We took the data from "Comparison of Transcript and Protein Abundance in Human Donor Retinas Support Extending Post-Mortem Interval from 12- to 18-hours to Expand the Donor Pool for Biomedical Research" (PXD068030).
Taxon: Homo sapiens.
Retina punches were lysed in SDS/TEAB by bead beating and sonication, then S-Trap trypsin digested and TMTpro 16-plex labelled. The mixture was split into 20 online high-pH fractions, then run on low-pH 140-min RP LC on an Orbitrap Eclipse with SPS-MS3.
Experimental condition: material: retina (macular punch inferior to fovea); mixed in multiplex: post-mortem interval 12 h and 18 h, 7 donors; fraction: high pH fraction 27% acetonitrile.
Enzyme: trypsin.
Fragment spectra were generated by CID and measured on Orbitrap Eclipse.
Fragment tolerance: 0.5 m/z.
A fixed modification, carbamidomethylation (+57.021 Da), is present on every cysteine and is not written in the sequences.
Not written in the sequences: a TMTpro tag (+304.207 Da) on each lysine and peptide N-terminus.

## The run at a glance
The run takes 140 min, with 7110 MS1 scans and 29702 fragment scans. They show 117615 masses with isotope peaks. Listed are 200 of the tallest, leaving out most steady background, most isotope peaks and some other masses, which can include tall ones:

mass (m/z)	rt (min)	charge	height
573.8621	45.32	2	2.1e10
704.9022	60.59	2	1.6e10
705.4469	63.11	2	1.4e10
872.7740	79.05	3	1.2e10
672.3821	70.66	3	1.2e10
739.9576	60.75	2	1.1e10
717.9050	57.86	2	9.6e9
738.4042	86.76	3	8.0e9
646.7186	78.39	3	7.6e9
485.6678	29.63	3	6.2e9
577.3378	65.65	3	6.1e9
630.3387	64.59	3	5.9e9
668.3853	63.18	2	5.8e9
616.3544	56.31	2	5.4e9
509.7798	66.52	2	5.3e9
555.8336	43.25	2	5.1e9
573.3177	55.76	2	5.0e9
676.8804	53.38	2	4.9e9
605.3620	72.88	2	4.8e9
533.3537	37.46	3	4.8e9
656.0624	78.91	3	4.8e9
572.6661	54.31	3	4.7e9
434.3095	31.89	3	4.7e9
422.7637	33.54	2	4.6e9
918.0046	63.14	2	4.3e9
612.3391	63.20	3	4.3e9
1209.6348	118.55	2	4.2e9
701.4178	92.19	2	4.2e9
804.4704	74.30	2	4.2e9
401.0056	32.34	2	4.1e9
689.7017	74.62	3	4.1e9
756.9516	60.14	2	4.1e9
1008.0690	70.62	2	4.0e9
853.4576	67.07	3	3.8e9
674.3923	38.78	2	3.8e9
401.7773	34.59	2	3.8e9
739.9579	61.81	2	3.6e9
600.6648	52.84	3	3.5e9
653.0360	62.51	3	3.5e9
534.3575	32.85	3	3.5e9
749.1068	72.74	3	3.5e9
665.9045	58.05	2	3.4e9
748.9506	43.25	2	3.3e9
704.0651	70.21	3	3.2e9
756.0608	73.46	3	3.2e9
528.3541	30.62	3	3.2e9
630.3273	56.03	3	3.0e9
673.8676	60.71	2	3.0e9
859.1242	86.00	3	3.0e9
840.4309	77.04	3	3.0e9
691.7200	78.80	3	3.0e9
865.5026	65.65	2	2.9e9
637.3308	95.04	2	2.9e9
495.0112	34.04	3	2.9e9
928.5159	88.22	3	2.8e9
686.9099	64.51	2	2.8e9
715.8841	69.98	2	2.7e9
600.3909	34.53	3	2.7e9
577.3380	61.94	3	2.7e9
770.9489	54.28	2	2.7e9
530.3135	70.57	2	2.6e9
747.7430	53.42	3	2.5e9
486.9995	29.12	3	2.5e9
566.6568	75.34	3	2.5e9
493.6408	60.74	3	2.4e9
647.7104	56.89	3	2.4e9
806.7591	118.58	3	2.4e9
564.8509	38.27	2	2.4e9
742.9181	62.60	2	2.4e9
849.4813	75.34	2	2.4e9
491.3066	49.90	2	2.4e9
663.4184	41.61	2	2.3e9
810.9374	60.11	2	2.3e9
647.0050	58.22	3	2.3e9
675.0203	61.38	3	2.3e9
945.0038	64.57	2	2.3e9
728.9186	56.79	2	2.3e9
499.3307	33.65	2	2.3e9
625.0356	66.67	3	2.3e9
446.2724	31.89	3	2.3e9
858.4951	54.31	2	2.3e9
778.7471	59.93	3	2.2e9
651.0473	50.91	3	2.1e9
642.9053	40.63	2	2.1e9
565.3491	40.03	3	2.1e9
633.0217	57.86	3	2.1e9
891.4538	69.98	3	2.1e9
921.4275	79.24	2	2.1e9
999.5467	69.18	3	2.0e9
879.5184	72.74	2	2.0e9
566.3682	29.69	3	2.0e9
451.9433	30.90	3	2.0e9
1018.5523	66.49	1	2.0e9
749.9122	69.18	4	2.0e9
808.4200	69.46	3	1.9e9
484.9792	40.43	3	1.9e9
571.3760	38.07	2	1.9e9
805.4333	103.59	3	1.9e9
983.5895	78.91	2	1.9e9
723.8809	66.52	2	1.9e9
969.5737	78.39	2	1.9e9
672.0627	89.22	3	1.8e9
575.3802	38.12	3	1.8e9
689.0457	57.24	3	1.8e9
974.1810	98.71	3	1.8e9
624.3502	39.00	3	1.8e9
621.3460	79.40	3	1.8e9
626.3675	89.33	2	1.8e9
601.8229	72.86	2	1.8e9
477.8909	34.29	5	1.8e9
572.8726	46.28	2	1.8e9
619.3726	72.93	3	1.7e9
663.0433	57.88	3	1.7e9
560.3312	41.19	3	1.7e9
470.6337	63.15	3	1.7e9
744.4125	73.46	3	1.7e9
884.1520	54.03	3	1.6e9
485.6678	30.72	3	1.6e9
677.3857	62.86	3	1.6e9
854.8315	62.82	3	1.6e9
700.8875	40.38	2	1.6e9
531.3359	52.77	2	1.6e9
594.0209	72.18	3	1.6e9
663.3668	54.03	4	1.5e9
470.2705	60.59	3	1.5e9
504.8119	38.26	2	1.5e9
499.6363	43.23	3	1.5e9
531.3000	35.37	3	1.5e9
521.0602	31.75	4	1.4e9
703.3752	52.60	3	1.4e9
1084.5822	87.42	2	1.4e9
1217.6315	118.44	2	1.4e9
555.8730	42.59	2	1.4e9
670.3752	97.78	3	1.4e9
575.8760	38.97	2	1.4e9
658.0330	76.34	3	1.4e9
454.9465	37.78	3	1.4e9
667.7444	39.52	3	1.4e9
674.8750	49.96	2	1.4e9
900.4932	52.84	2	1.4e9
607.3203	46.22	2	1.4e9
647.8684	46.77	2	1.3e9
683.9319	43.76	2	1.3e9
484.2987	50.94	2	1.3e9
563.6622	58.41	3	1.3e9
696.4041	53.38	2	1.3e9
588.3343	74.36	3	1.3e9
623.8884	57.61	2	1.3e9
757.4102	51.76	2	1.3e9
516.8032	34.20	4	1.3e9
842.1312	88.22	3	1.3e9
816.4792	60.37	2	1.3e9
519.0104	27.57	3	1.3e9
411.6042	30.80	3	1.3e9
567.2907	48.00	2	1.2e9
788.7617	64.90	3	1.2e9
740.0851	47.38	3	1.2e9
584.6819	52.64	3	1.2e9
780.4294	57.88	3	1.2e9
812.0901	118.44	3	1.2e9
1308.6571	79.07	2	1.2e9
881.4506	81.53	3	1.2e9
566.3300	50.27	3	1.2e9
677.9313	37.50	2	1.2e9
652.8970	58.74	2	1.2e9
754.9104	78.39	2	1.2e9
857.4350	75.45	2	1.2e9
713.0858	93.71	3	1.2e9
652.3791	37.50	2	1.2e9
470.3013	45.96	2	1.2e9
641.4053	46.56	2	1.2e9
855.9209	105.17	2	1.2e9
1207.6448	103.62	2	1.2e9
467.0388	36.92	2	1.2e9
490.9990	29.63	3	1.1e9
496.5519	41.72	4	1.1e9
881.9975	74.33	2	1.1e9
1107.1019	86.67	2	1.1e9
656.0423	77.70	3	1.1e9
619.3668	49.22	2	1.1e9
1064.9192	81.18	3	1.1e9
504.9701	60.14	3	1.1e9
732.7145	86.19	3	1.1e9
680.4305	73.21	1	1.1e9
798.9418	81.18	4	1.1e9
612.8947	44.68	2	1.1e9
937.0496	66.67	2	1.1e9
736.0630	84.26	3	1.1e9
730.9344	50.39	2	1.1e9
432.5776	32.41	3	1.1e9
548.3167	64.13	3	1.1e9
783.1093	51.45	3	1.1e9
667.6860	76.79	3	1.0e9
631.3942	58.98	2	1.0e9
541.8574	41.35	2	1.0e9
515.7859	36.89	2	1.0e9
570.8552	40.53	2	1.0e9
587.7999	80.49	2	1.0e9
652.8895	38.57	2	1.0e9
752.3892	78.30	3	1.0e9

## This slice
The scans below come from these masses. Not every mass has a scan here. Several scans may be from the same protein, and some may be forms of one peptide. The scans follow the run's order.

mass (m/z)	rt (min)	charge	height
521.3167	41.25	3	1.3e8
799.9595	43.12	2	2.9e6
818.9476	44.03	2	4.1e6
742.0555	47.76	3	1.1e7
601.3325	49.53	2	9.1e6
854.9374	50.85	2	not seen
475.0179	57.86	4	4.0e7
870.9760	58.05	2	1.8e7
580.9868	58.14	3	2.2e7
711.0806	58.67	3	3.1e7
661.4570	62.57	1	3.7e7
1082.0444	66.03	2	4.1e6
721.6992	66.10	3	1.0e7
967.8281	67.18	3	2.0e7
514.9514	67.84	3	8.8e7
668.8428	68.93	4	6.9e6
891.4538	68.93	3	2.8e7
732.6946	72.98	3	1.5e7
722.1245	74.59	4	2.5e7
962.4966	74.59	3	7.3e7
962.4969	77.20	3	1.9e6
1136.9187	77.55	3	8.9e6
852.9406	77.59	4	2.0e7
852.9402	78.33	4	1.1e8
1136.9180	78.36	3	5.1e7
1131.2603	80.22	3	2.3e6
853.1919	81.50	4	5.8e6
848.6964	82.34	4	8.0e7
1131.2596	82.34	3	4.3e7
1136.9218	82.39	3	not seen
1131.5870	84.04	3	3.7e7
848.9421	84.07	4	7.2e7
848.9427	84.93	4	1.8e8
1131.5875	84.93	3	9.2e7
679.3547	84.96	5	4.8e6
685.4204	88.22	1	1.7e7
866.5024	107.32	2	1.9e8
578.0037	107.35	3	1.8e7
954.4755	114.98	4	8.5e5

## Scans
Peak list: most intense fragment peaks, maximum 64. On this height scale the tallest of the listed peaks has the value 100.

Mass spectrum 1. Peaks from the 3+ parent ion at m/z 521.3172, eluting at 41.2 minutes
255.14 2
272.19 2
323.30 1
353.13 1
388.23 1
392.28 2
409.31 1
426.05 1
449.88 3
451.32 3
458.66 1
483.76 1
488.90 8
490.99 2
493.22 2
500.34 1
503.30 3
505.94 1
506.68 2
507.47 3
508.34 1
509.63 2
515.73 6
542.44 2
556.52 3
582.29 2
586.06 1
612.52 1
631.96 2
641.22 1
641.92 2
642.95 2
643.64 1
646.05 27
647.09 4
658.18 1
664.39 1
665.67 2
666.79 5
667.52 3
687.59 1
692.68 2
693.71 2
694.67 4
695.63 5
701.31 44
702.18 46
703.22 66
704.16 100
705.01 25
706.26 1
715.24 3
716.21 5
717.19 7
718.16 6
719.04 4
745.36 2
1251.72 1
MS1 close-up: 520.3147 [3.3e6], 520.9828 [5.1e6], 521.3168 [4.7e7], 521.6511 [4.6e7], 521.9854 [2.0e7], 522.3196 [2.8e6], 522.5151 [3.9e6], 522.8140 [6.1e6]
Call: YNYLKPR, almost certain
Peak annotations: 272.19 (y_2); 704.16 (y_3); 745.36 (b_3); 646.05 (b_5++); 694.67 (b_6++); 255.14 (y_2-NH3); 705.01 (y_3 isotope)

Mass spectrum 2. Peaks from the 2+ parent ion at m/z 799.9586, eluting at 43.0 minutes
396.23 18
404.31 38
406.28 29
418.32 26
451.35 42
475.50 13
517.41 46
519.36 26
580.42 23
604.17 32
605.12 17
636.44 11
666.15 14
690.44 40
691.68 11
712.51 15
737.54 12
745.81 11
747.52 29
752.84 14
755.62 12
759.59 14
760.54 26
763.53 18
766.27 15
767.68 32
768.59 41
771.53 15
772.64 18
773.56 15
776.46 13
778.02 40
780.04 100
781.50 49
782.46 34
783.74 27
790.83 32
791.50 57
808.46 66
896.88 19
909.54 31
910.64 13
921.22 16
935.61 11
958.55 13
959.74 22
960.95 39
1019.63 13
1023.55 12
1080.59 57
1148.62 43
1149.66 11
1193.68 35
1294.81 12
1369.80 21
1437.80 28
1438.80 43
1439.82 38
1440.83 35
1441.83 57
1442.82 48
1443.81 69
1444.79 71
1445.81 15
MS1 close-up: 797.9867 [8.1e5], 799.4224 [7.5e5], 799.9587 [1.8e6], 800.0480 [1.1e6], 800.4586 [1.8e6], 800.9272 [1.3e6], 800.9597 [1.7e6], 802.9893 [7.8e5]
Call: TIGNTPMEK, almost certain
Peak annotations: 451.35 (y_1); 580.42 (y_2); 808.46 (y_4); 909.54 (y_5); 1023.55 (y_6); 1080.59 (y_7); 1193.68 (y_8); 406.28 (b_1); 519.36 (b_2); 690.44 (b_4); 1019.63 (b_7); 1148.62 (b_8); 763.53 (a_5); 790.83 (parent-H2O++); 910.64 (y_5 isotope); 1149.66 (b_8 isotope)

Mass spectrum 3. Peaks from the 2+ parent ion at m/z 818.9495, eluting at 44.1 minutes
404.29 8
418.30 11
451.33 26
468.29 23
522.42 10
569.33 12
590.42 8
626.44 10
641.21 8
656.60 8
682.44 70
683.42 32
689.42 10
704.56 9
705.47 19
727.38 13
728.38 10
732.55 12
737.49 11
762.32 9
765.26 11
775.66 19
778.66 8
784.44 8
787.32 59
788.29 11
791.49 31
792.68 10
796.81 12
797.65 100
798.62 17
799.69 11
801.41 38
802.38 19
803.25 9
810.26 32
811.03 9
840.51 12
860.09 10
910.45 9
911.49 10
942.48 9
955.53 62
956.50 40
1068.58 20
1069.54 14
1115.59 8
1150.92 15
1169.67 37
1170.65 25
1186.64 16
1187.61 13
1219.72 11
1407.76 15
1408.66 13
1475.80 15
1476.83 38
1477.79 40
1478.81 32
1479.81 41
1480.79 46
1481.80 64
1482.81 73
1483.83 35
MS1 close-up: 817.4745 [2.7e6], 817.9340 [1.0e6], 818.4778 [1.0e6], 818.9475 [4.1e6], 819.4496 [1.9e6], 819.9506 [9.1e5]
Call: YTGTLDCAK, almost certain
Peak annotations: 451.33 (y_1); 522.42 (y_2); 682.44 (y_3); 910.45 (y_5); 1068.58 (y_7); 1169.67 (y_8); 468.29 (b_1); 569.33 (b_2); 626.44 (b_3); 727.38 (b_4); 840.51 (b_5); 955.53 (b_6); 1115.59 (b_7); 1186.64 (b_8); 810.26 (parent-H2O++); 683.42 (y_3 isotope); 956.50 (b_6 isotope); 1069.54 (y_7 isotope); 1170.65 (y_8 isotope); 1187.61 (b_8 isotope)

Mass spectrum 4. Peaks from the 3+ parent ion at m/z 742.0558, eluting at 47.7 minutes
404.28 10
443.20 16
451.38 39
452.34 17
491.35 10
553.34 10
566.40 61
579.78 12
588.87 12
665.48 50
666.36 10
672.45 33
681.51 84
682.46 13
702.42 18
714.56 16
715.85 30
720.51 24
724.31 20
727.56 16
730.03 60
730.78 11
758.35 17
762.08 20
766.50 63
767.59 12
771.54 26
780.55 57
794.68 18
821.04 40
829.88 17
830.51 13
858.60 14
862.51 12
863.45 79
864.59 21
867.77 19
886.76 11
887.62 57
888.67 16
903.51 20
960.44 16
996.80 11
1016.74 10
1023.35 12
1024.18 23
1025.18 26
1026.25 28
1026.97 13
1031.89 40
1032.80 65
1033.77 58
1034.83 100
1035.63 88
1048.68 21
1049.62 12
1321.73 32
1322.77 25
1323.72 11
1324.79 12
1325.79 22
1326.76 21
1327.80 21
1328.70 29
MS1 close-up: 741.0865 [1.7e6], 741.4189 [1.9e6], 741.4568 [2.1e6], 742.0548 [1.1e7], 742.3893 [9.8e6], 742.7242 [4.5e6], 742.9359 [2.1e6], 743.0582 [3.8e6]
Call: WGSLDGQGSEHTVDK, almost certain
Peak annotations: 451.38 (y_1); 566.40 (y_2); 665.48 (y_3); 766.50 (y_4); 903.51 (y_5); 1032.80 (y_6); 588.87 (y_8++); 681.51 (y_10++); 867.77 (y_14++); 491.35 (b_1); 863.45 (b_5); 1048.68 (b_7); 553.34 (b_8++); 1321.73 (b_10); 730.03 (b_11++); 780.55 (b_12++); 887.62 (b_14++); 858.60 (y_14-H2O++); 771.54 (b_12-H2O++); 821.04 (b_13-H2O++); 720.51 (a_4); 829.88 (b_13++ or y_13-H2O++); 666.36 (y_3 isotope); 767.59 (y_4 isotope); 864.59 (b_5 isotope); 1049.62 (b_7 isotope); 1322.77 (b_10 isotope)

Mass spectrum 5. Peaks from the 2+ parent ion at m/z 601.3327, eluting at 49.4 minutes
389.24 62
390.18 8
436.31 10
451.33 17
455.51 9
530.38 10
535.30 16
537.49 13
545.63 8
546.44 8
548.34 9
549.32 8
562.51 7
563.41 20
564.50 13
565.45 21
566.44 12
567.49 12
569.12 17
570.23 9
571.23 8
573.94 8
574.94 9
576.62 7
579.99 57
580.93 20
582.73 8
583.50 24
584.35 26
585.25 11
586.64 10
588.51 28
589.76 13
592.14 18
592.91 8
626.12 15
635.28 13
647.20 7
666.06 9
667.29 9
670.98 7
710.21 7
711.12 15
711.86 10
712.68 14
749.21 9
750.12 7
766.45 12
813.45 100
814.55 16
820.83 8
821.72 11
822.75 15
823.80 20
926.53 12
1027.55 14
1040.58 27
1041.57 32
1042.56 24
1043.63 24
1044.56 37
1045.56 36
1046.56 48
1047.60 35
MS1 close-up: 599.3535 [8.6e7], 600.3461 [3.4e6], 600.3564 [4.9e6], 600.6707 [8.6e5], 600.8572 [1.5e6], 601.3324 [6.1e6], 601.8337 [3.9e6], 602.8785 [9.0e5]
Call: MVYDITR, highly likely
Peak annotations: 389.24 (y_3); 766.45 (y_6); 436.31 (b_1); 535.30 (b_2); 813.45 (b_4); 926.53 (b_5); 1027.55 (b_6); 390.18 (y_3 isotope); 814.55 (b_4 isotope)

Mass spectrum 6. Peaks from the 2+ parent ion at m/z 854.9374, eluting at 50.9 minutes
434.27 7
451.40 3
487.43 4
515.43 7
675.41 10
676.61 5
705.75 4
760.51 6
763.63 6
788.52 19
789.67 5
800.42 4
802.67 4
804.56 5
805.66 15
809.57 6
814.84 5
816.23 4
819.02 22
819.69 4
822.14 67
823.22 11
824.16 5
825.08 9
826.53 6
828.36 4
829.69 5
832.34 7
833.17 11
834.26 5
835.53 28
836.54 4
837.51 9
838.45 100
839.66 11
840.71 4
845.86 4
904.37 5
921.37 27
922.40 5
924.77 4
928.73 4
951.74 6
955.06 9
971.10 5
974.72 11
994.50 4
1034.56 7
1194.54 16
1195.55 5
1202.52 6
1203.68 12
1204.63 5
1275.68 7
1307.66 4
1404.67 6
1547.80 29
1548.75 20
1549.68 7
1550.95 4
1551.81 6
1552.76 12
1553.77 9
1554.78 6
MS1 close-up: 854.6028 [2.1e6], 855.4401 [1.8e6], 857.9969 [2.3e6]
Call: PICLPCTEGTTR, highly likely
Peak annotations: 434.27 (y_4); 921.37 (y_8); 1034.56 (y_9); 1194.54 (y_10); 1307.66 (y_11); 515.43 (b_2); 675.41 (b_3); 788.52 (b_4); 1275.68 (b_8); 904.37 (y_8-NH3); 487.43 (a_2); 760.51 (a_4); 789.67 (b_4 isotope); 922.40 (y_8 isotope); 1195.55 (y_10 isotope)

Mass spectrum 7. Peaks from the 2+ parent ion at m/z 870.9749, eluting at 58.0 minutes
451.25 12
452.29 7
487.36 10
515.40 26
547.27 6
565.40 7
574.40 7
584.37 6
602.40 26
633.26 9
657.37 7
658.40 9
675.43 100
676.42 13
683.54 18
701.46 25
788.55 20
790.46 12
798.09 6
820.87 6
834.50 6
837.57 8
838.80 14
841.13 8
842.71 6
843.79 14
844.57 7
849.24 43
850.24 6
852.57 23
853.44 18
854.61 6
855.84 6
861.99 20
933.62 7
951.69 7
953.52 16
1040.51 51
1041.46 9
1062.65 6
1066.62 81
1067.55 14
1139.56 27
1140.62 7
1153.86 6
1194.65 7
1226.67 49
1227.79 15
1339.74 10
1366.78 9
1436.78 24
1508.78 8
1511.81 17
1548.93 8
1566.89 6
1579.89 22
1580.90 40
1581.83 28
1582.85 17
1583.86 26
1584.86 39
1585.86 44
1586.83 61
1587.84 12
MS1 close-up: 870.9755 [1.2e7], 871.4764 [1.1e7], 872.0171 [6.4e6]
Call: PLSVSYDQATSLR, almost certain
Peak annotations: 547.27 (y_5); 675.43 (y_6); 790.46 (y_7); 953.52 (y_8); 1040.51 (y_9); 1139.56 (y_10); 1226.67 (y_11); 1339.74 (y_12); 515.40 (b_2); 602.40 (b_3); 701.46 (b_4); 788.55 (b_5); 951.69 (b_6); 1066.62 (b_7); 1194.65 (b_8); 1366.78 (b_10); 1566.89 (b_12); 657.37 (y_6-H2O); 658.40 (y_6-NH3); 584.37 (b_3-H2O); 683.54 (b_4-H2O); 933.62 (b_6-H2O); 1436.78 (b_11-NH3); 1548.93 (b_12-H2O); 487.36 (a_2); 574.40 (a_3); 861.99 (parent-H2O++); 676.42 (y_6 isotope); 1041.46 (y_9 isotope); 1067.55 (b_7 isotope); 1140.62 (y_10 isotope); 1227.79 (y_11 isotope)

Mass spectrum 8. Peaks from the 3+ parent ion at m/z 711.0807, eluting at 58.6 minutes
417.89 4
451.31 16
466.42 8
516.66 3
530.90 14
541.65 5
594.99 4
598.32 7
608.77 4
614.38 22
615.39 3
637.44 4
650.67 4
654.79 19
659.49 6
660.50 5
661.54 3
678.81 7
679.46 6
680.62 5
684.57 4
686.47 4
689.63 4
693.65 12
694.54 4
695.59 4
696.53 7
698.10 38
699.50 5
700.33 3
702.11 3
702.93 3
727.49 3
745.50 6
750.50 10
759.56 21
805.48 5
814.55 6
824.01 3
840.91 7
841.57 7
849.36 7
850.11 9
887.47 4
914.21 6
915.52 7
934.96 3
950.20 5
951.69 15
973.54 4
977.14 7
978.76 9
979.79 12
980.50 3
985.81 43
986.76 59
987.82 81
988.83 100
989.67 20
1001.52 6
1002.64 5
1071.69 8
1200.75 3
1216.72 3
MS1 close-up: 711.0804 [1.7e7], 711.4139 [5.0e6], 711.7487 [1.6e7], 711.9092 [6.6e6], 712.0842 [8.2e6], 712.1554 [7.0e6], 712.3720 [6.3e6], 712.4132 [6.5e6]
Call: ELIRDEGVTSLYK, almost certain
Peak annotations: 451.31 (y_1); 614.38 (y_2); 727.49 (y_3); 814.55 (y_4); 915.52 (y_5); 1071.69 (y_7); 1200.75 (y_8); 530.90 (b_6++); 1216.72 (b_8); 659.49 (b_9++); 759.56 (b_11++); 750.50 (b_11-H2O++); 615.39 (y_2 isotope)

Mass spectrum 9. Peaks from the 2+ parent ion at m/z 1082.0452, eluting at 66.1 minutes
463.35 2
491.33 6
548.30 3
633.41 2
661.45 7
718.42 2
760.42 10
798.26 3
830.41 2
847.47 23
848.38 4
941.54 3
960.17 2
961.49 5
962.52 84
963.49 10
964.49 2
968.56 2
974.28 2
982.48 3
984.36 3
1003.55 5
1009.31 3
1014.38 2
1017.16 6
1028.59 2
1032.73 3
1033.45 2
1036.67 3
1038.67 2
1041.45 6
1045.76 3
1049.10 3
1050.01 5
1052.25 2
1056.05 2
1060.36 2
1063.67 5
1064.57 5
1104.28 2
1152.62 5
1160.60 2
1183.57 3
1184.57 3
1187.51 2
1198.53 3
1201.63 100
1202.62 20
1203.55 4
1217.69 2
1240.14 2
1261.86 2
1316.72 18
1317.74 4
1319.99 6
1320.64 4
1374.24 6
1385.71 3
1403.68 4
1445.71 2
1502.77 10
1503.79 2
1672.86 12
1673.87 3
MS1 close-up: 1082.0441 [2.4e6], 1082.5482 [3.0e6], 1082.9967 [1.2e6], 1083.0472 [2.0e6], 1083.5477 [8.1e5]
Call: WGLGEDPTGVSPSLQCR, almost certain
Peak annotations: 760.42 (y_6); 1003.55 (y_9); 1201.63 (y_11); 1445.71 (y_13); 1502.77 (y_14); 1672.86 (y_16); 491.33 (b_1); 548.30 (b_2); 661.45 (b_3); 718.42 (b_4); 962.52 (b_6); 1160.60 (b_8); 1217.69 (b_9); 1403.68 (b_11); 830.41 (y_7-NH3); 1183.57 (y_11-H2O); 1385.71 (b_11-H2O); 633.41 (a_3); 847.47 (y_7 or b_5); 1316.72 (b_10 or y_12); 963.49 (b_6 isotope); 1202.62 (y_11 isotope); 1503.79 (y_14 isotope); 1673.87 (y_16 isotope)

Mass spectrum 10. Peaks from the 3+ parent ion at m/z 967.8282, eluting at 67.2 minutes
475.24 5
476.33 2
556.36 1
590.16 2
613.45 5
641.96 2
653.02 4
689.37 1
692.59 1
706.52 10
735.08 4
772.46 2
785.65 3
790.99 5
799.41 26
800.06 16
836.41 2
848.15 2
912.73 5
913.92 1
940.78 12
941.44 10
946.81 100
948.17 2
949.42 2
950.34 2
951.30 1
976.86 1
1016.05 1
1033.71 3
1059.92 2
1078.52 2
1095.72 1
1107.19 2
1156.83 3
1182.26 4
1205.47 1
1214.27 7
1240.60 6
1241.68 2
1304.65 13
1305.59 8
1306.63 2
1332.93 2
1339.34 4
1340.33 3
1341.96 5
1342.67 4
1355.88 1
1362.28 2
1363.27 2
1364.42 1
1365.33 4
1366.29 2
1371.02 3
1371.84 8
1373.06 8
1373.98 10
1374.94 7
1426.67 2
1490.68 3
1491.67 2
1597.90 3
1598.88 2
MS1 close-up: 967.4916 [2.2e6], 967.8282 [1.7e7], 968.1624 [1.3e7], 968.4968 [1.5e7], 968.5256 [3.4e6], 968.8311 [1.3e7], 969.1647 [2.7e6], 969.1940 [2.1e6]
Call: KLNFNGEGEPEELM[Oxidation]VDNWR, almost certain
Peak annotations: 1078.52 (y_8); 1304.65 (y_10); 653.02 (y_10++); 1490.68 (y_12); 613.45 (b_5++); 641.96 (b_6++); 706.52 (b_7++); 735.08 (b_8++); 1597.90 (b_9); 799.41 (b_9++); 912.73 (b_11++); 1033.71 (b_13++); 1156.83 (b_15++); 1214.27 (b_16++); 946.81 (b_3-H2O); 1305.59 (y_10 isotope); 1491.67 (y_12 isotope); 1598.88 (b_9 isotope)

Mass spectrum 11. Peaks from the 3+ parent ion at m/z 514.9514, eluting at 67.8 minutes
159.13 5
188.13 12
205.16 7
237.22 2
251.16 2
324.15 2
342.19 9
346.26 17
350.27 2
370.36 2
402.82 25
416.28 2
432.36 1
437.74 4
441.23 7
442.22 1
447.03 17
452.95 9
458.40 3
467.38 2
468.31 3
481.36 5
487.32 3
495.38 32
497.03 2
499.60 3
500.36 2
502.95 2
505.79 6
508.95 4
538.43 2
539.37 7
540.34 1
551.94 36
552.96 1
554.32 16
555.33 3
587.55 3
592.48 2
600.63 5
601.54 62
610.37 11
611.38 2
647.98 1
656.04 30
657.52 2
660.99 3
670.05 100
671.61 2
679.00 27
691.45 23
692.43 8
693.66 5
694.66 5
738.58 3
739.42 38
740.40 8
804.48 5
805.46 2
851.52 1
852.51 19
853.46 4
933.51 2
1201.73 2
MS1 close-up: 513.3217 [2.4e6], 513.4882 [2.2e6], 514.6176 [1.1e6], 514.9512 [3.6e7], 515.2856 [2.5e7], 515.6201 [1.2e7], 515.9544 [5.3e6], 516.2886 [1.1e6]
Call: YAAELHLVHW, almost certain
Peak annotations: 205.16 (y_1); 342.19 (y_2); 441.23 (y_3); 554.32 (y_4); 691.45 (y_5); 346.26 (y_5++); 804.48 (y_6); 402.82 (y_6++); 933.51 (y_7); 467.38 (y_7++); 502.95 (y_8++); 468.31 (b_1); 539.37 (b_2); 610.37 (b_3); 739.42 (b_4); 852.51 (b_5); 495.38 (b_6++); 551.94 (b_7++); 1201.73 (b_8); 601.54 (b_8++); 670.05 (b_9++); 447.03 (b_9+++); 188.13 (y_1-NH3); 458.40 (y_7-H2O++); 660.99 (b_9-H2O++); 159.13 (imm W); 442.22 (y_3 isotope); 540.34 (b_2 isotope); 555.33 (y_4 isotope); 611.38 (b_3 isotope); 692.43 (y_5 isotope); 740.40 (b_4 isotope); 805.46 (y_6 isotope); 853.46 (b_5 isotope)

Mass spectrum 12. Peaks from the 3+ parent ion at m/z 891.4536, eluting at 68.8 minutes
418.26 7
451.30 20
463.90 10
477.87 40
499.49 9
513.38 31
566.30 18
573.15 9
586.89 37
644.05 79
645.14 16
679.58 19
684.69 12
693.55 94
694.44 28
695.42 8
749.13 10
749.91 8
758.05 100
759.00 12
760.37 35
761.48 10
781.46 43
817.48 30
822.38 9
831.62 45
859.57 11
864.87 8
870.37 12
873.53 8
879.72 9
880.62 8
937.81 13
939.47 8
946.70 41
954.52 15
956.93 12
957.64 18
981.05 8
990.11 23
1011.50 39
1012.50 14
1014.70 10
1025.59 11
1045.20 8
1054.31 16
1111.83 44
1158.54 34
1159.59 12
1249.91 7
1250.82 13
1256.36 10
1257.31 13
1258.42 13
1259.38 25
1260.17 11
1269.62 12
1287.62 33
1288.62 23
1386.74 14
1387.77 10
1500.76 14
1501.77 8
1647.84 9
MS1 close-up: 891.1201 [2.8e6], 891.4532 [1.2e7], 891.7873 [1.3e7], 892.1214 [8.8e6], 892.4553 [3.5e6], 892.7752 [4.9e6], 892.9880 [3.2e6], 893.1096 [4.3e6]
Call: ILNN[Deamidated]GHAFNVEFDDSQDK, highly likely
Peak annotations: 451.30 (y_1); 566.30 (y_2); 694.44 (y_3); 781.46 (y_4); 1011.50 (y_6); 1158.54 (y_7); 1287.62 (y_8); 1386.74 (y_9); 1500.76 (y_10); 1647.84 (y_11); 956.93 (y_14++); 1014.70 (y_15++); 418.26 (b_1); 760.37 (b_4); 817.48 (b_5); 954.52 (b_6); 477.87 (b_6++); 1025.59 (b_7); 586.89 (b_8++); 644.05 (b_9++); 693.55 (b_10++); 758.05 (b_11++); 831.62 (b_12++); 946.70 (b_14++); 990.11 (b_15++); 1054.31 (b_16++); 1111.83 (b_17++); 749.13 (b_11-H2O++); 822.38 (b_12-H2O++); 981.05 (b_15-H2O++); 1045.20 (b_16-H2O++); 513.38 (b_7++ or b_2-H2O); 1269.62 (y_8-H2O or b_9-NH3); 695.42 (y_3 isotope); 761.48 (b_4 isotope); 1012.50 (y_6 isotope); 1159.59 (y_7 isotope); 1288.62 (y_8 isotope); 1387.77 (y_9 isotope); 1501.77 (y_10 isotope)

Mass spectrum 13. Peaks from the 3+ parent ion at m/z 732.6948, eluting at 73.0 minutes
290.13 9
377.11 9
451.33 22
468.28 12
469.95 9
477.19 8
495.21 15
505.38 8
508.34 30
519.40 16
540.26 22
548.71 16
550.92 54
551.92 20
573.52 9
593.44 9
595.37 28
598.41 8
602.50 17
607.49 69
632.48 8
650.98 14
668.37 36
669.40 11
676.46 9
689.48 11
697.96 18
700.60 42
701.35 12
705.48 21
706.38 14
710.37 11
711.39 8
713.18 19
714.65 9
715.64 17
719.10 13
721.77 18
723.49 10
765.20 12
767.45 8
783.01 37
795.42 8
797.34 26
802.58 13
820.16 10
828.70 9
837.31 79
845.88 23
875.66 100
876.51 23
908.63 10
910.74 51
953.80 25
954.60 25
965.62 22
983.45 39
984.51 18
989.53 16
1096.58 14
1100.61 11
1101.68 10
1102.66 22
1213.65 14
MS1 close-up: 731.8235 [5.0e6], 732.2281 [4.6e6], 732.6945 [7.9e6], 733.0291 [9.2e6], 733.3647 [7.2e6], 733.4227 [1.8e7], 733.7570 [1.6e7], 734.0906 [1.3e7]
Call: QYQATGFLWEQYSDR, almost certain
Peak annotations: 290.13 (y_2); 377.11 (y_3); 540.26 (y_4); 668.37 (y_5); 797.34 (y_6); 983.45 (y_7); 1096.58 (y_8); 548.71 (y_8++); 650.98 (y_10++); 795.42 (b_4); 1100.61 (b_7); 550.92 (b_7++); 1213.65 (b_8); 607.49 (b_8++); 700.60 (b_9++); 765.20 (b_10++); 910.74 (b_12++); 598.41 (b_8-H2O++); 767.45 (a_4); 669.40 (y_5 isotope); 984.51 (y_7 isotope); 1101.68 (b_7 isotope)

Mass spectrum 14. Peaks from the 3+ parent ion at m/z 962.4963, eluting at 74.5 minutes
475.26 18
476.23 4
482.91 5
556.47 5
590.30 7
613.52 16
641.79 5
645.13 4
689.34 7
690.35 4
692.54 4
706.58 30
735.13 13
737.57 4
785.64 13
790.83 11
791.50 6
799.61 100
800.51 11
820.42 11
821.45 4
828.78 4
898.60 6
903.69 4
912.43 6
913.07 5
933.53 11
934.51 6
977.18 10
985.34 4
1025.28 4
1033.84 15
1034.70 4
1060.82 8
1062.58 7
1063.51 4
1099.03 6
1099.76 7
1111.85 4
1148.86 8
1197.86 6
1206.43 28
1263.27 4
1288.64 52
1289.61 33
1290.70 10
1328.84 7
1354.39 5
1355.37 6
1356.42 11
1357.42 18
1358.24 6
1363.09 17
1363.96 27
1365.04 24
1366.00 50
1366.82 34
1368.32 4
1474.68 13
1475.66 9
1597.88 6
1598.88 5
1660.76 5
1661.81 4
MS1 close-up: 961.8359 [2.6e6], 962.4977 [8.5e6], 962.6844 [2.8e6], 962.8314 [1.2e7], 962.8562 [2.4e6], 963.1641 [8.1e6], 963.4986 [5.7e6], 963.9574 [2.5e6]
Against scan 10, the neutral mass is about 16.00 Da lighter. The peaks in common include that scan's b_5++, b_7++, b_8++, b_9, b_9++, b_11++ and b_13++. Moved by the same mass, divided by the ion's charge: that scan's b_15++ to 1148.86, b_16++ to 1206.43, y_8 to 1062.58, y_10 to 1288.64, y_10++ to 645.13.
Call: KLNFNGEGEPEELMVDNWR, almost certain
Peak annotations: 475.26 (y_3); 590.30 (y_4); 689.34 (y_5); 820.42 (y_6); 933.53 (y_7); 1062.58 (y_8); 1288.64 (y_10); 645.13 (y_10++); 1474.68 (y_12); 1660.76 (y_14); 737.57 (b_1); 482.91 (b_3++); 1111.85 (b_4); 556.47 (b_4++); 613.52 (b_5++); 706.58 (b_7++); 735.13 (b_8++); 1597.88 (b_9); 799.61 (b_9++); 912.43 (b_11++); 977.18 (b_12++); 1033.84 (b_13++); 1099.03 (b_14++); 1148.86 (b_15++); 1206.43 (b_16++); 1263.27 (b_17++); 1356.42 (b_18++); 903.69 (b_11-H2O++); 476.23 (y_3 isotope); 690.35 (y_5 isotope); 821.45 (y_6 isotope); 934.51 (y_7 isotope); 1063.51 (y_8 isotope); 1289.61 (y_10 isotope); 1475.66 (y_12 isotope); 1598.88 (b_9 isotope); 1661.81 (y_14 isotope)

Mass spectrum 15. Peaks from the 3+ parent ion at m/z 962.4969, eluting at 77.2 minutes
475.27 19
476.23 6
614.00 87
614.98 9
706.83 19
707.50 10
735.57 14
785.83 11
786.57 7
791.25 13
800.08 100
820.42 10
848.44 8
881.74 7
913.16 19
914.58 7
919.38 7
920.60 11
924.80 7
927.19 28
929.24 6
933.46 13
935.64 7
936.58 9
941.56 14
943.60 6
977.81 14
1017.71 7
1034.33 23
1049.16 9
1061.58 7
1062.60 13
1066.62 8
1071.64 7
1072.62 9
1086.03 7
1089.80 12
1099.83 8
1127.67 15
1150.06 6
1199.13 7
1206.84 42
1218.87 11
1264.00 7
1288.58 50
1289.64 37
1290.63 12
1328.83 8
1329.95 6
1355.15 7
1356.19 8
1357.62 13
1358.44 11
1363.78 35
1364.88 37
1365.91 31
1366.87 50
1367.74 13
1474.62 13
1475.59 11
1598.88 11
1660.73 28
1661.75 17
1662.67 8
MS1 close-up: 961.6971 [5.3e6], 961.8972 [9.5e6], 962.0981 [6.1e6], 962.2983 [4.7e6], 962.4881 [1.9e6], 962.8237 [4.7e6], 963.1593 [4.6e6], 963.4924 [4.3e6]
The same precursor as scan 14, but 3 min later. The peaks in common include that scan's b_18++, y_3, y_6, y_7, y_8, y_10, y_12 and y_14.
Call: KLNFNGEGEPEELMVDNWR, almost certain
Peak annotations: 475.27 (y_3); 820.42 (y_6); 933.46 (y_7); 1062.60 (y_8); 1288.58 (y_10); 1474.62 (y_12); 1660.73 (y_14); 848.44 (b_10++); 1356.19 (b_18++); 936.58 (a_3); 476.23 (y_3 isotope); 1289.64 (y_10 isotope); 1475.59 (y_12 isotope); 1661.75 (y_14 isotope)

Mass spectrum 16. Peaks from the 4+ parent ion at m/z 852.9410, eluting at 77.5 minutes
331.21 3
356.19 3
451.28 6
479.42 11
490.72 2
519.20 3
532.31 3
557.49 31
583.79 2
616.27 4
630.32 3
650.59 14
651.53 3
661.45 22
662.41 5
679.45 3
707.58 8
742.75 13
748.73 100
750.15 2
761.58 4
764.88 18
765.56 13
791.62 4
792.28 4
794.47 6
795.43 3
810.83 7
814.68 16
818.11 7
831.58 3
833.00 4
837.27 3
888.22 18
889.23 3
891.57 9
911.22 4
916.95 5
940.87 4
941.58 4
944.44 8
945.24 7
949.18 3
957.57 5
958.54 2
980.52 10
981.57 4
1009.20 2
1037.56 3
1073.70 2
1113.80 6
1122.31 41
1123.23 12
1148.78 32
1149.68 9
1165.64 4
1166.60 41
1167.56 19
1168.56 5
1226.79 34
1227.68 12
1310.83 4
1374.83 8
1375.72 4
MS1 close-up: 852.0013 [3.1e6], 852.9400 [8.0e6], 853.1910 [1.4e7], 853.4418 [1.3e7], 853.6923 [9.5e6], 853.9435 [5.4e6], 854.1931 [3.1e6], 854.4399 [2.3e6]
Call: LNFN[Deamidated]GEGEPEELM[Oxidation]VDNWRPAQPLK, almost certain
Peak annotations: 451.28 (y_1); 661.45 (y_3); 957.57 (y_6); 479.42 (y_6++); 1113.80 (y_7); 557.49 (y_7++); 650.59 (y_8++); 707.58 (y_9++); 764.88 (y_10++); 814.68 (y_11++); 888.22 (y_12++); 944.44 (y_13++); 1009.20 (y_14++); 1073.70 (y_15++); 1122.31 (y_16++); 748.73 (y_16+++); 532.31 (b_2); 679.45 (b_3); 794.47 (b_4); 980.52 (b_6); 1037.56 (b_7); 1166.60 (b_8); 818.11 (b_12++); 891.57 (b_13++); 1148.78 (b_17++); 1226.79 (b_18++); 1310.83 (b_20++); 1374.83 (b_21++); 742.75 (y_16-H2O+++ or y_16-NH3+++); 795.43 (b_4 isotope); 958.54 (y_6 isotope); 981.57 (b_6 isotope); 1167.56 (b_8 isotope)

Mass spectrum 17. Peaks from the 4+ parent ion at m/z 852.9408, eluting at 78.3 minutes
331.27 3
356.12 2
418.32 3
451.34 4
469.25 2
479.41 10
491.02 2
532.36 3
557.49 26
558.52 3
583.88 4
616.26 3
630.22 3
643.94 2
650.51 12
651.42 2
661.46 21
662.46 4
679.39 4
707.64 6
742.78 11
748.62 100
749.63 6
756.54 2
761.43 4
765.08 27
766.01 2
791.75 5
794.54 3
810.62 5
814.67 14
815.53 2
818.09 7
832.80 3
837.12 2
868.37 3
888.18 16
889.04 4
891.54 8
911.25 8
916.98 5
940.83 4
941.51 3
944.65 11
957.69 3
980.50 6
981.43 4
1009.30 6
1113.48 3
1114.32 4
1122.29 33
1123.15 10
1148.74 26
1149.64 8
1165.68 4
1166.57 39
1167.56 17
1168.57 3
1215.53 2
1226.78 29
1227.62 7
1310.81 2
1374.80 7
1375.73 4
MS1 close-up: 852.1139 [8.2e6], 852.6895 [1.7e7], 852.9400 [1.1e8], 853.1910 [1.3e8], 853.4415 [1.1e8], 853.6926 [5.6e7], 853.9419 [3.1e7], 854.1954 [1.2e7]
Same precursor as scan 16. The peaks in common include that scan's y_7++, y_8++, y_10++, y_11++, y_12++, y_13++, y_16++ and y_16+++.
Call: LNFN[Deamidated]GEGEPEELM[Oxidation]VDNWRPAQPLK, highly likely
Peak annotations: 451.34 (y_1); 661.46 (y_3); 957.69 (y_6); 479.41 (y_6++); 557.49 (y_7++); 650.51 (y_8++); 765.08 (y_10++); 814.67 (y_11++); 888.18 (y_12++); 944.65 (y_13++); 1122.29 (y_16++); 748.62 (y_16+++); 418.32 (b_1); 532.36 (b_2); 679.39 (b_3); 794.54 (b_4); 980.50 (b_6); 1166.57 (b_8); 818.09 (b_12++); 891.54 (b_13++); 1148.74 (b_17++); 1226.78 (b_18++); 742.78 (y_16-H2O+++ or y_16-NH3+++); 981.43 (b_6 isotope); 1167.56 (b_8 isotope)

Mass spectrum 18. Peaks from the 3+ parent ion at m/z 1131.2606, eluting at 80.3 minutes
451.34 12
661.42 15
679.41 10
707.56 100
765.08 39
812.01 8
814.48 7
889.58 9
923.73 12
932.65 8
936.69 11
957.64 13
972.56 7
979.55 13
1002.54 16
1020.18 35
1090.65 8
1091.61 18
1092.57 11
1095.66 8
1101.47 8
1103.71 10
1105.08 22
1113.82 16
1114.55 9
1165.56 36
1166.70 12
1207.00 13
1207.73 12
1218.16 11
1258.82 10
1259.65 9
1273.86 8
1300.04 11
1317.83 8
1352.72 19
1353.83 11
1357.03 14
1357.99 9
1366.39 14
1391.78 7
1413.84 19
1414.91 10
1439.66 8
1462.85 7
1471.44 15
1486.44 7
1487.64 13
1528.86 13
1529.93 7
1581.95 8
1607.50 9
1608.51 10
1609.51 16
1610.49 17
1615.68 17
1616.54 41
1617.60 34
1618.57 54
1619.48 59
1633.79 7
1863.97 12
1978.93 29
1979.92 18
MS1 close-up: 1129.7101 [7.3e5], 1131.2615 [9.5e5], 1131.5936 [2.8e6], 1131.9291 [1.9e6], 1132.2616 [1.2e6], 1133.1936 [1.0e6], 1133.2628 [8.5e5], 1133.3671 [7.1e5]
Compared with scan 17, this peptide measures about 16.97 Da lighter. The peaks in common include that scan's b_3, y_1, y_3, y_6, y_10++ and y_11++. Shifted by that mass, divided by the ion's charge: scan 17's b_18++ to 1218.16.
Call: LNFNGEGEPEELMVDNWRPAQPLK, almost certain
Peak annotations: 451.34 (y_1); 661.42 (y_3); 957.64 (y_6); 1113.82 (y_7); 1413.84 (y_9); 707.56 (y_9++); 1528.86 (y_10); 765.08 (y_10++); 814.48 (y_11++); 936.69 (y_13++); 1114.55 (y_16++); 1207.00 (y_18++); 1300.04 (y_20++); 1487.64 (y_23++); 679.41 (b_3); 979.55 (b_6); 1165.56 (b_8); 1391.78 (b_10); 1633.79 (b_12); 1863.97 (b_14); 932.65 (b_14++); 1978.93 (b_15); 1218.16 (b_18++); 1366.39 (b_21++); 1471.44 (b_23++); 1095.66 (y_7-H2O); 1105.08 (y_16-H2O++); 923.73 (b_14-H2O++); 1357.03 (y_21++ or b_21-H2O++); 1166.70 (b_8 isotope); 1529.93 (y_10 isotope); 1979.92 (b_15 isotope)

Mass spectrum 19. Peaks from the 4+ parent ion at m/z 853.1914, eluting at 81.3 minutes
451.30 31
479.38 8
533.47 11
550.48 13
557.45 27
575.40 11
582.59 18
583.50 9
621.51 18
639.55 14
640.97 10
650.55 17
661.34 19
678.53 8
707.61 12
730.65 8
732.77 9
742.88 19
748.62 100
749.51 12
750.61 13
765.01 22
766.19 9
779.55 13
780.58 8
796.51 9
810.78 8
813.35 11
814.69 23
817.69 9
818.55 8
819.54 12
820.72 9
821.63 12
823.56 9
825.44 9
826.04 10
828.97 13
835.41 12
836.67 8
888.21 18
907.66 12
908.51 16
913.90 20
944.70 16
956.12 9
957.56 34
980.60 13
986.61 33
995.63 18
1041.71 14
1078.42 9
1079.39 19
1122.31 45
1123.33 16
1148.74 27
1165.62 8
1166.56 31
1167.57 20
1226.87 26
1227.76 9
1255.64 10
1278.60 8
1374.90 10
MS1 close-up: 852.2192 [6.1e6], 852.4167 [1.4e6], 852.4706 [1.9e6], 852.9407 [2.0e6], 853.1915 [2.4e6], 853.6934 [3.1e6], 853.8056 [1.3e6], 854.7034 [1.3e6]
Call: LNFN[Deamidated]GEGEPEELM[Oxidation]VDNWRPAQPLK at M+1, about even / LN[Deamidated]FNGEGEPEELM[Oxidation]VDNWRPAQPLK at M+1, less likely
Peak annotations, assuming the first: 451.30 (y_1); 957.56 (y_6); 479.38 (y_6++); 557.45 (y_7++); 650.55 (y_8++); 707.61 (y_9++); 765.01 (y_10++); 814.69 (y_11++); 888.21 (y_12++); 944.70 (y_13++); 1122.31 (y_16++); 748.62 (y_16+++); 980.60 (b_6); 1166.56 (b_8); 1148.74 (b_17++); 1226.87 (b_18++); 1374.90 (b_21++); 661.34 (y_3 or b_3-H2O); 1167.57 (b_8 isotope)

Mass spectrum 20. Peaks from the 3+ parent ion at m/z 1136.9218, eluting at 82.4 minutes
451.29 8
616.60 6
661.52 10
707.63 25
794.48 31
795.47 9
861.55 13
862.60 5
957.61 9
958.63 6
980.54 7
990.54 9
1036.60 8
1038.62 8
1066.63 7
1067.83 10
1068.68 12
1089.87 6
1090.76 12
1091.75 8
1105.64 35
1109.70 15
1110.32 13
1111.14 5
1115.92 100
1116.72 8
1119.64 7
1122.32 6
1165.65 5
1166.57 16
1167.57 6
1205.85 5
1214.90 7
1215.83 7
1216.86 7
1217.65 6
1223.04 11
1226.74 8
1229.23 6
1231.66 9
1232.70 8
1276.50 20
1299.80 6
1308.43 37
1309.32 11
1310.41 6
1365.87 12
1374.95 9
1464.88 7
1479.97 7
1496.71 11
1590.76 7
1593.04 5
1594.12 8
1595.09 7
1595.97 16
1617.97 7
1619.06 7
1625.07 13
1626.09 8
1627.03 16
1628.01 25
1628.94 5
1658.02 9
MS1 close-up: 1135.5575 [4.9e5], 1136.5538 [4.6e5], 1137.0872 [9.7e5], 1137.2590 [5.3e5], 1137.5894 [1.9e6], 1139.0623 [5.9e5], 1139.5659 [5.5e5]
The same neutral mass as scan 16, at another charge, but 5 min later. The peaks in common include scan 16's b_8, b_18++, b_21++, y_1, y_3, y_6, y_9++ and y_16++.
Call: LNFN[Deamidated]GEGEPEELM[Oxidation]VDNWRPAQPLK, highly likely
Peak annotations: 451.29 (y_1); 661.52 (y_3); 957.61 (y_6); 1299.80 (y_8); 707.63 (y_9++); 1628.01 (y_11); 1122.32 (y_16++); 1308.43 (y_20++); 1496.71 (y_23++); 794.48 (b_4); 980.54 (b_6); 1166.57 (b_8); 1226.74 (b_18++); 1374.95 (b_21++); 1479.97 (b_23++); 1365.87 (y_21++ or b_21-H2O++); 795.47 (b_4 isotope); 958.63 (y_6 isotope); 1167.57 (b_8 isotope); 1628.94 (y_11 isotope)

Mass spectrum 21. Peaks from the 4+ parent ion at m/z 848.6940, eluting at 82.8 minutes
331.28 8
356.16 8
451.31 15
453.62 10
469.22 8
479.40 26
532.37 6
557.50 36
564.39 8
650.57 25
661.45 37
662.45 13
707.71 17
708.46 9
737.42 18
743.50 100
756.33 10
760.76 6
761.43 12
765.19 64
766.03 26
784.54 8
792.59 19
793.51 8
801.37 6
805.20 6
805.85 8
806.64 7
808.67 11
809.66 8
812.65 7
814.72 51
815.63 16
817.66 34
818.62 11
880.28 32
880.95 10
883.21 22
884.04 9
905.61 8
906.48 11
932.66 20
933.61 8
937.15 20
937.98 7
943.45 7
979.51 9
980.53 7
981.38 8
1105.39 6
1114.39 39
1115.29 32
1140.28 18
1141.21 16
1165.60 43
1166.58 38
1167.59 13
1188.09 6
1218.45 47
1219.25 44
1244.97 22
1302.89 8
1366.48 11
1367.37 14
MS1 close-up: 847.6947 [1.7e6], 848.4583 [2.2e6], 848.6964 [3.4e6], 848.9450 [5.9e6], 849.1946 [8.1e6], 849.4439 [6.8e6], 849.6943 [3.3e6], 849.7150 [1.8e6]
The same neutral mass as scan 18, in a different charge state, but 3 min later. Shared peaks include scan 18's b_18++, b_21++, y_1, y_3, y_9++, y_10++, y_11++ and y_16++.
Call: LNFNGEGEPEELMVDNWRPAQPLK, almost certain
Peak annotations: 451.31 (y_1); 564.39 (y_2); 661.45 (y_3); 331.28 (y_3++); 479.40 (y_6++); 557.50 (y_7++); 650.57 (y_8++); 707.71 (y_9++); 765.19 (y_10++); 814.72 (y_11++); 880.28 (y_12++); 1114.39 (y_16++); 743.50 (y_16+++); 805.20 (y_18+++); 532.37 (b_2); 979.51 (b_6); 1165.60 (b_8); 817.66 (b_12++); 883.21 (b_13++); 932.66 (b_14++); 1140.28 (b_17++); 1218.45 (b_18++); 1366.48 (b_21++); 808.67 (b_12-H2O++); 662.45 (y_3 isotope); 980.53 (b_6 isotope); 1166.58 (b_8 isotope)

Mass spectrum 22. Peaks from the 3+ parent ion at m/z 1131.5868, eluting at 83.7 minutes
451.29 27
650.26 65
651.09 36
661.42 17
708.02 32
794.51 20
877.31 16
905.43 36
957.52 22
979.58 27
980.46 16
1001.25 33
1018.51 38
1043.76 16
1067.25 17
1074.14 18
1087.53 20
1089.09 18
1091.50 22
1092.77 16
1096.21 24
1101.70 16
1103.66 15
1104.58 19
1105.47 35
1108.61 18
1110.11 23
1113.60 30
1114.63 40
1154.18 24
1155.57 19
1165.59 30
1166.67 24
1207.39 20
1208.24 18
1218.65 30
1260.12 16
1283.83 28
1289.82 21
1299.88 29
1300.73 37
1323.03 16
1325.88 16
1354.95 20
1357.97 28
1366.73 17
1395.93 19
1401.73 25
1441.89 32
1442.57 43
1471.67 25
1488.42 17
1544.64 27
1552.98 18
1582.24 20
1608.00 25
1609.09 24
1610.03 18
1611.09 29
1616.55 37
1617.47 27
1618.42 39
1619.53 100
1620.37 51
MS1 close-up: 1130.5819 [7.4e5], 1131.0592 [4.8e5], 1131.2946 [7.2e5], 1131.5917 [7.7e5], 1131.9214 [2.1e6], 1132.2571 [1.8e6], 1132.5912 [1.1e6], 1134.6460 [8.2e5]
Against scan 18, this peptide measures about 0.98 Da heavier. Shared peaks include scan 18's b_21++, b_23++, y_1, y_3, y_6, y_7, y_9++ and y_16++.
Call: LNFNGEGEPEELMVDN[Deamidated]WRPAQPLK, almost certain
Peak annotations: 451.29 (y_1); 661.42 (y_3); 957.52 (y_6); 1113.60 (y_7); 1299.88 (y_8); 708.02 (y_9++); 1114.63 (y_16++); 1300.73 (y_20++); 905.43 (y_21+++); 1488.42 (y_23++); 979.58 (b_6); 1165.59 (b_8); 1218.65 (b_18++); 1366.73 (b_21++); 1471.67 (b_23++); 1018.51 (b_7-H2O); 1357.97 (y_21++ or b_21-H2O++); 980.46 (b_6 isotope); 1166.67 (b_8 isotope)

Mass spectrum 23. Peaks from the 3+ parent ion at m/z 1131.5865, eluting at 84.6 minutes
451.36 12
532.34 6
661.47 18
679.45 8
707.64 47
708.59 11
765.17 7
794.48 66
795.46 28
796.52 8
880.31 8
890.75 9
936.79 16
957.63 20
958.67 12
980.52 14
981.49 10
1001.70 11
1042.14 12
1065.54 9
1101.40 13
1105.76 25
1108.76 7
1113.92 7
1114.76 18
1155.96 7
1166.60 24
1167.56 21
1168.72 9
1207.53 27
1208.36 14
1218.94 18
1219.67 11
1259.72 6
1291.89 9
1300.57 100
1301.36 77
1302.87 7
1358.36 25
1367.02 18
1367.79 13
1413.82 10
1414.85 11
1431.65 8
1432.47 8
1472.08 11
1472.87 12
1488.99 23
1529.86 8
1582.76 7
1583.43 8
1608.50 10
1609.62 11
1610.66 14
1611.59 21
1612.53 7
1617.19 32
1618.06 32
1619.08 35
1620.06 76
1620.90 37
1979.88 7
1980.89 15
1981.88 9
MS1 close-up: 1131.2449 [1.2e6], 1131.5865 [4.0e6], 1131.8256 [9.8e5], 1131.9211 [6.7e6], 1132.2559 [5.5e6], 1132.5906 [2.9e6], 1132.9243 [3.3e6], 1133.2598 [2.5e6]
Same precursor as scan 22. A modification may sit on another residue here, which would move the fragments between the two sites. Recurring here: that scan's b_21++, b_23++, y_1, y_3, y_6, y_7, y_9++ and y_20++.
Call: LNFN[Deamidated]GEGEPEELMVDNWRPAQPLK, highly likely
Peak annotations: 451.36 (y_1); 661.47 (y_3); 957.63 (y_6); 1113.92 (y_7); 1413.82 (y_9); 707.64 (y_9++); 765.17 (y_10++); 880.31 (y_12++); 936.79 (y_13++); 1065.54 (y_15++); 1207.53 (y_18++); 1300.57 (y_20++); 1431.65 (y_22++); 532.34 (b_2); 679.45 (b_3); 794.48 (b_4); 980.52 (b_6); 1166.60 (b_8); 1979.88 (b_15); 1218.94 (b_18++); 1302.87 (b_20++); 1367.02 (b_21++); 1472.08 (b_23++); 795.46 (b_4 isotope); 958.67 (y_6 isotope); 981.49 (b_6 isotope); 1167.56 (b_8 isotope)

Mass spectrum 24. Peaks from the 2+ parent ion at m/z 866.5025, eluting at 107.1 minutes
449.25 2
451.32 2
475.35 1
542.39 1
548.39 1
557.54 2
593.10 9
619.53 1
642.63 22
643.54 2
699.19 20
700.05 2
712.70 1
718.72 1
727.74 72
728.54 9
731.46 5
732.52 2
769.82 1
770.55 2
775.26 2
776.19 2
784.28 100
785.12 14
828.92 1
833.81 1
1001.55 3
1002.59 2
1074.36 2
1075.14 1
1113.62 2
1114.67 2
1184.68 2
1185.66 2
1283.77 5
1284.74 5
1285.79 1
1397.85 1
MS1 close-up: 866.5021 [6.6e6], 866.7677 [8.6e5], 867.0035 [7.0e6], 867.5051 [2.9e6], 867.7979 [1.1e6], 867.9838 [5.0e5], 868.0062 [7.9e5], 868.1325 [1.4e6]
Call: AVQQPDGLAVLGIF, highly likely
Peak annotations: 449.25 (y_4); 548.39 (y_5); 1001.55 (y_10); 475.35 (b_2); 731.46 (b_4); 1113.62 (b_8); 1184.68 (b_9); 1283.77 (b_10); 1185.66 (b_9 isotope); 1284.74 (b_10 isotope)

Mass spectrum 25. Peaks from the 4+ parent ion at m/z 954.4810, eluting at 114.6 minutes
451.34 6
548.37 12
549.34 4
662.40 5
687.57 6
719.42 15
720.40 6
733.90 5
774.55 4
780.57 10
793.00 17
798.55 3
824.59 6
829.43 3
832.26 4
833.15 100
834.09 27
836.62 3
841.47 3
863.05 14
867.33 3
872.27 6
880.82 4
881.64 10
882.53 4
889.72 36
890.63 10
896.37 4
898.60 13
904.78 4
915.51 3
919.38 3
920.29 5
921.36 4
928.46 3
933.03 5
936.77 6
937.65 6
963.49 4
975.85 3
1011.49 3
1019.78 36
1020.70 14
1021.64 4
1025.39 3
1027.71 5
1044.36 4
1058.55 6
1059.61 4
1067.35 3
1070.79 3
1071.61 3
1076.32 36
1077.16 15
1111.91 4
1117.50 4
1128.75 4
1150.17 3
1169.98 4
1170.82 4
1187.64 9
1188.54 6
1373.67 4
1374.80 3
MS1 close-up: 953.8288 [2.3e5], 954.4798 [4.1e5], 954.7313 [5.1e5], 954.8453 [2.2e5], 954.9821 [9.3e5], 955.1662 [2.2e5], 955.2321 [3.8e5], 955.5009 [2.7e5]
Call: EGDIPEIEWWDSYIIPNGFDLTEENPK, almost certain
Peak annotations: 451.34 (y_1); 548.37 (y_2); 662.40 (y_3); 833.15 (y_12++); 889.72 (y_13++); 1027.71 (y_15++); 1128.75 (y_17++); 719.42 (b_4); 1058.55 (b_7); 1187.64 (b_8); 1373.67 (b_9); 780.57 (b_10++); 881.64 (b_12++); 1019.78 (b_14++); 1076.32 (b_15++); 549.34 (y_2 isotope); 720.40 (b_4 isotope); 1059.61 (b_7 isotope); 1188.54 (b_8 isotope); 1374.80 (b_9 isotope)

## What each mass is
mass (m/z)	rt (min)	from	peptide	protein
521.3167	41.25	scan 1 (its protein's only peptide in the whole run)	YNYLKPR	ATP5ME (rests on one peptide)
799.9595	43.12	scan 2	TIGNTPMEK	NR2E3
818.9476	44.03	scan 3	YTGTLDCAK	SLC25A20
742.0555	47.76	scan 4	WGSLDGQGSEHTVDK	CA2
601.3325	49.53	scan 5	MVYDITR	RAB14
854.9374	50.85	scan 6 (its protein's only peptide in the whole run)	PICLPCTEGTTR	CFB (rests on one peptide)
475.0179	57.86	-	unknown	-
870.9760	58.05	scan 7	PLSVSYDQATSLR	CA2
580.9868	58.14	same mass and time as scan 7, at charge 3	PLSVSYDQATSLR	CA2
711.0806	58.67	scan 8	ELIRDEGVTSLYK	SLC25A20
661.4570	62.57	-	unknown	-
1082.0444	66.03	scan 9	WGLGEDPTGVSPSLQCR	NR2E3
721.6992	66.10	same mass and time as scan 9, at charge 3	WGLGEDPTGVSPSLQCR	NR2E3
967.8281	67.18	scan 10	KLNFNGEGEPEELM[Oxidation]VDNWR	CA2
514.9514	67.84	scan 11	YAAELHLVHW	CA2 (or a close relative)
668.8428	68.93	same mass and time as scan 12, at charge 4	ILNN[Deamidated]GHAFNVEFDDSQDK	CA2
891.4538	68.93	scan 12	ILNN[Deamidated]GHAFNVEFDDSQDK	CA2
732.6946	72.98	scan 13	QYQATGFLWEQYSDR	MOGS
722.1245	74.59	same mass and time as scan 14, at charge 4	KLNFNGEGEPEELMVDNWR	CA2
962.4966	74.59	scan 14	KLNFNGEGEPEELMVDNWR	CA2
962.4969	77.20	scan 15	KLNFNGEGEPEELMVDNWR	CA2
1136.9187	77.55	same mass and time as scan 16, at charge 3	LNFN[Deamidated]GEGEPEELM[Oxidation]VDNWRPAQPLK	CA2
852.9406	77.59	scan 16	LNFN[Deamidated]GEGEPEELM[Oxidation]VDNWRPAQPLK	CA2
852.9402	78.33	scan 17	LNFN[Deamidated]GEGEPEELM[Oxidation]VDNWRPAQPLK	CA2
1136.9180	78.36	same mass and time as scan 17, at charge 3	LNFN[Deamidated]GEGEPEELM[Oxidation]VDNWRPAQPLK	CA2
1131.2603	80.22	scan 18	LNFNGEGEPEELMVDNWRPAQPLK	CA2
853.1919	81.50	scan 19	LNFN[Deamidated]GEGEPEELM[Oxidation]VDNWRPAQPLK at M+1 (uncertain)	CA2
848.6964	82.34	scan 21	LNFNGEGEPEELMVDNWRPAQPLK	CA2
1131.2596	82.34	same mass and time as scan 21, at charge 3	LNFNGEGEPEELMVDNWRPAQPLK	CA2
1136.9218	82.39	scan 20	LNFN[Deamidated]GEGEPEELM[Oxidation]VDNWRPAQPLK	CA2
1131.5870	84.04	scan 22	LNFNGEGEPEELMVDN[Deamidated]WRPAQPLK	CA2
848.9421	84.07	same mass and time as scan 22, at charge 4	LNFNGEGEPEELMVDN[Deamidated]WRPAQPLK	CA2
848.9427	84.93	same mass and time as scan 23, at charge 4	LNFN[Deamidated]GEGEPEELMVDNWRPAQPLK	CA2
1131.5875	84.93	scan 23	LNFN[Deamidated]GEGEPEELMVDNWRPAQPLK	CA2
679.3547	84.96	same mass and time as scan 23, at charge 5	LNFN[Deamidated]GEGEPEELMVDNWRPAQPLK	CA2
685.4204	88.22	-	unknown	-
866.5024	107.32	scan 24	AVQQPDGLAVLGIF	CA2
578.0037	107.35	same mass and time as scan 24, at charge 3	AVQQPDGLAVLGIF	CA2
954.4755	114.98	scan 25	EGDIPEIEWWDSYIIPNGFDLTEENPK	PRPF3

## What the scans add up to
- Scans 2 and 9: 2 peptides of Photoreceptor-specific nuclear receptor (NR2E3, Q9Y5X4). These scans cover residues 32-48 and 394-402 of its 410 residues.
- Scans 3 and 8: 2 peptides of Mitochondrial carnitine/acylcarnitine carrier protein (SLC25A20, O43772). These scans cover residues 149-157 and 255-267 of its 301 residues.
- Scans 4, 7, 10, 11, 12, 14, 15, 16, 17, 18, 19, 20, 21, 22, 23 and 24: 7 peptides of Carbonic anhydrase 2 (CA2, P00918). These scans cover residues 46-76, 97-111, 114-123, 133-146 and 227-251 of its 260 residues. 1 of the peptides could also come from a close relative.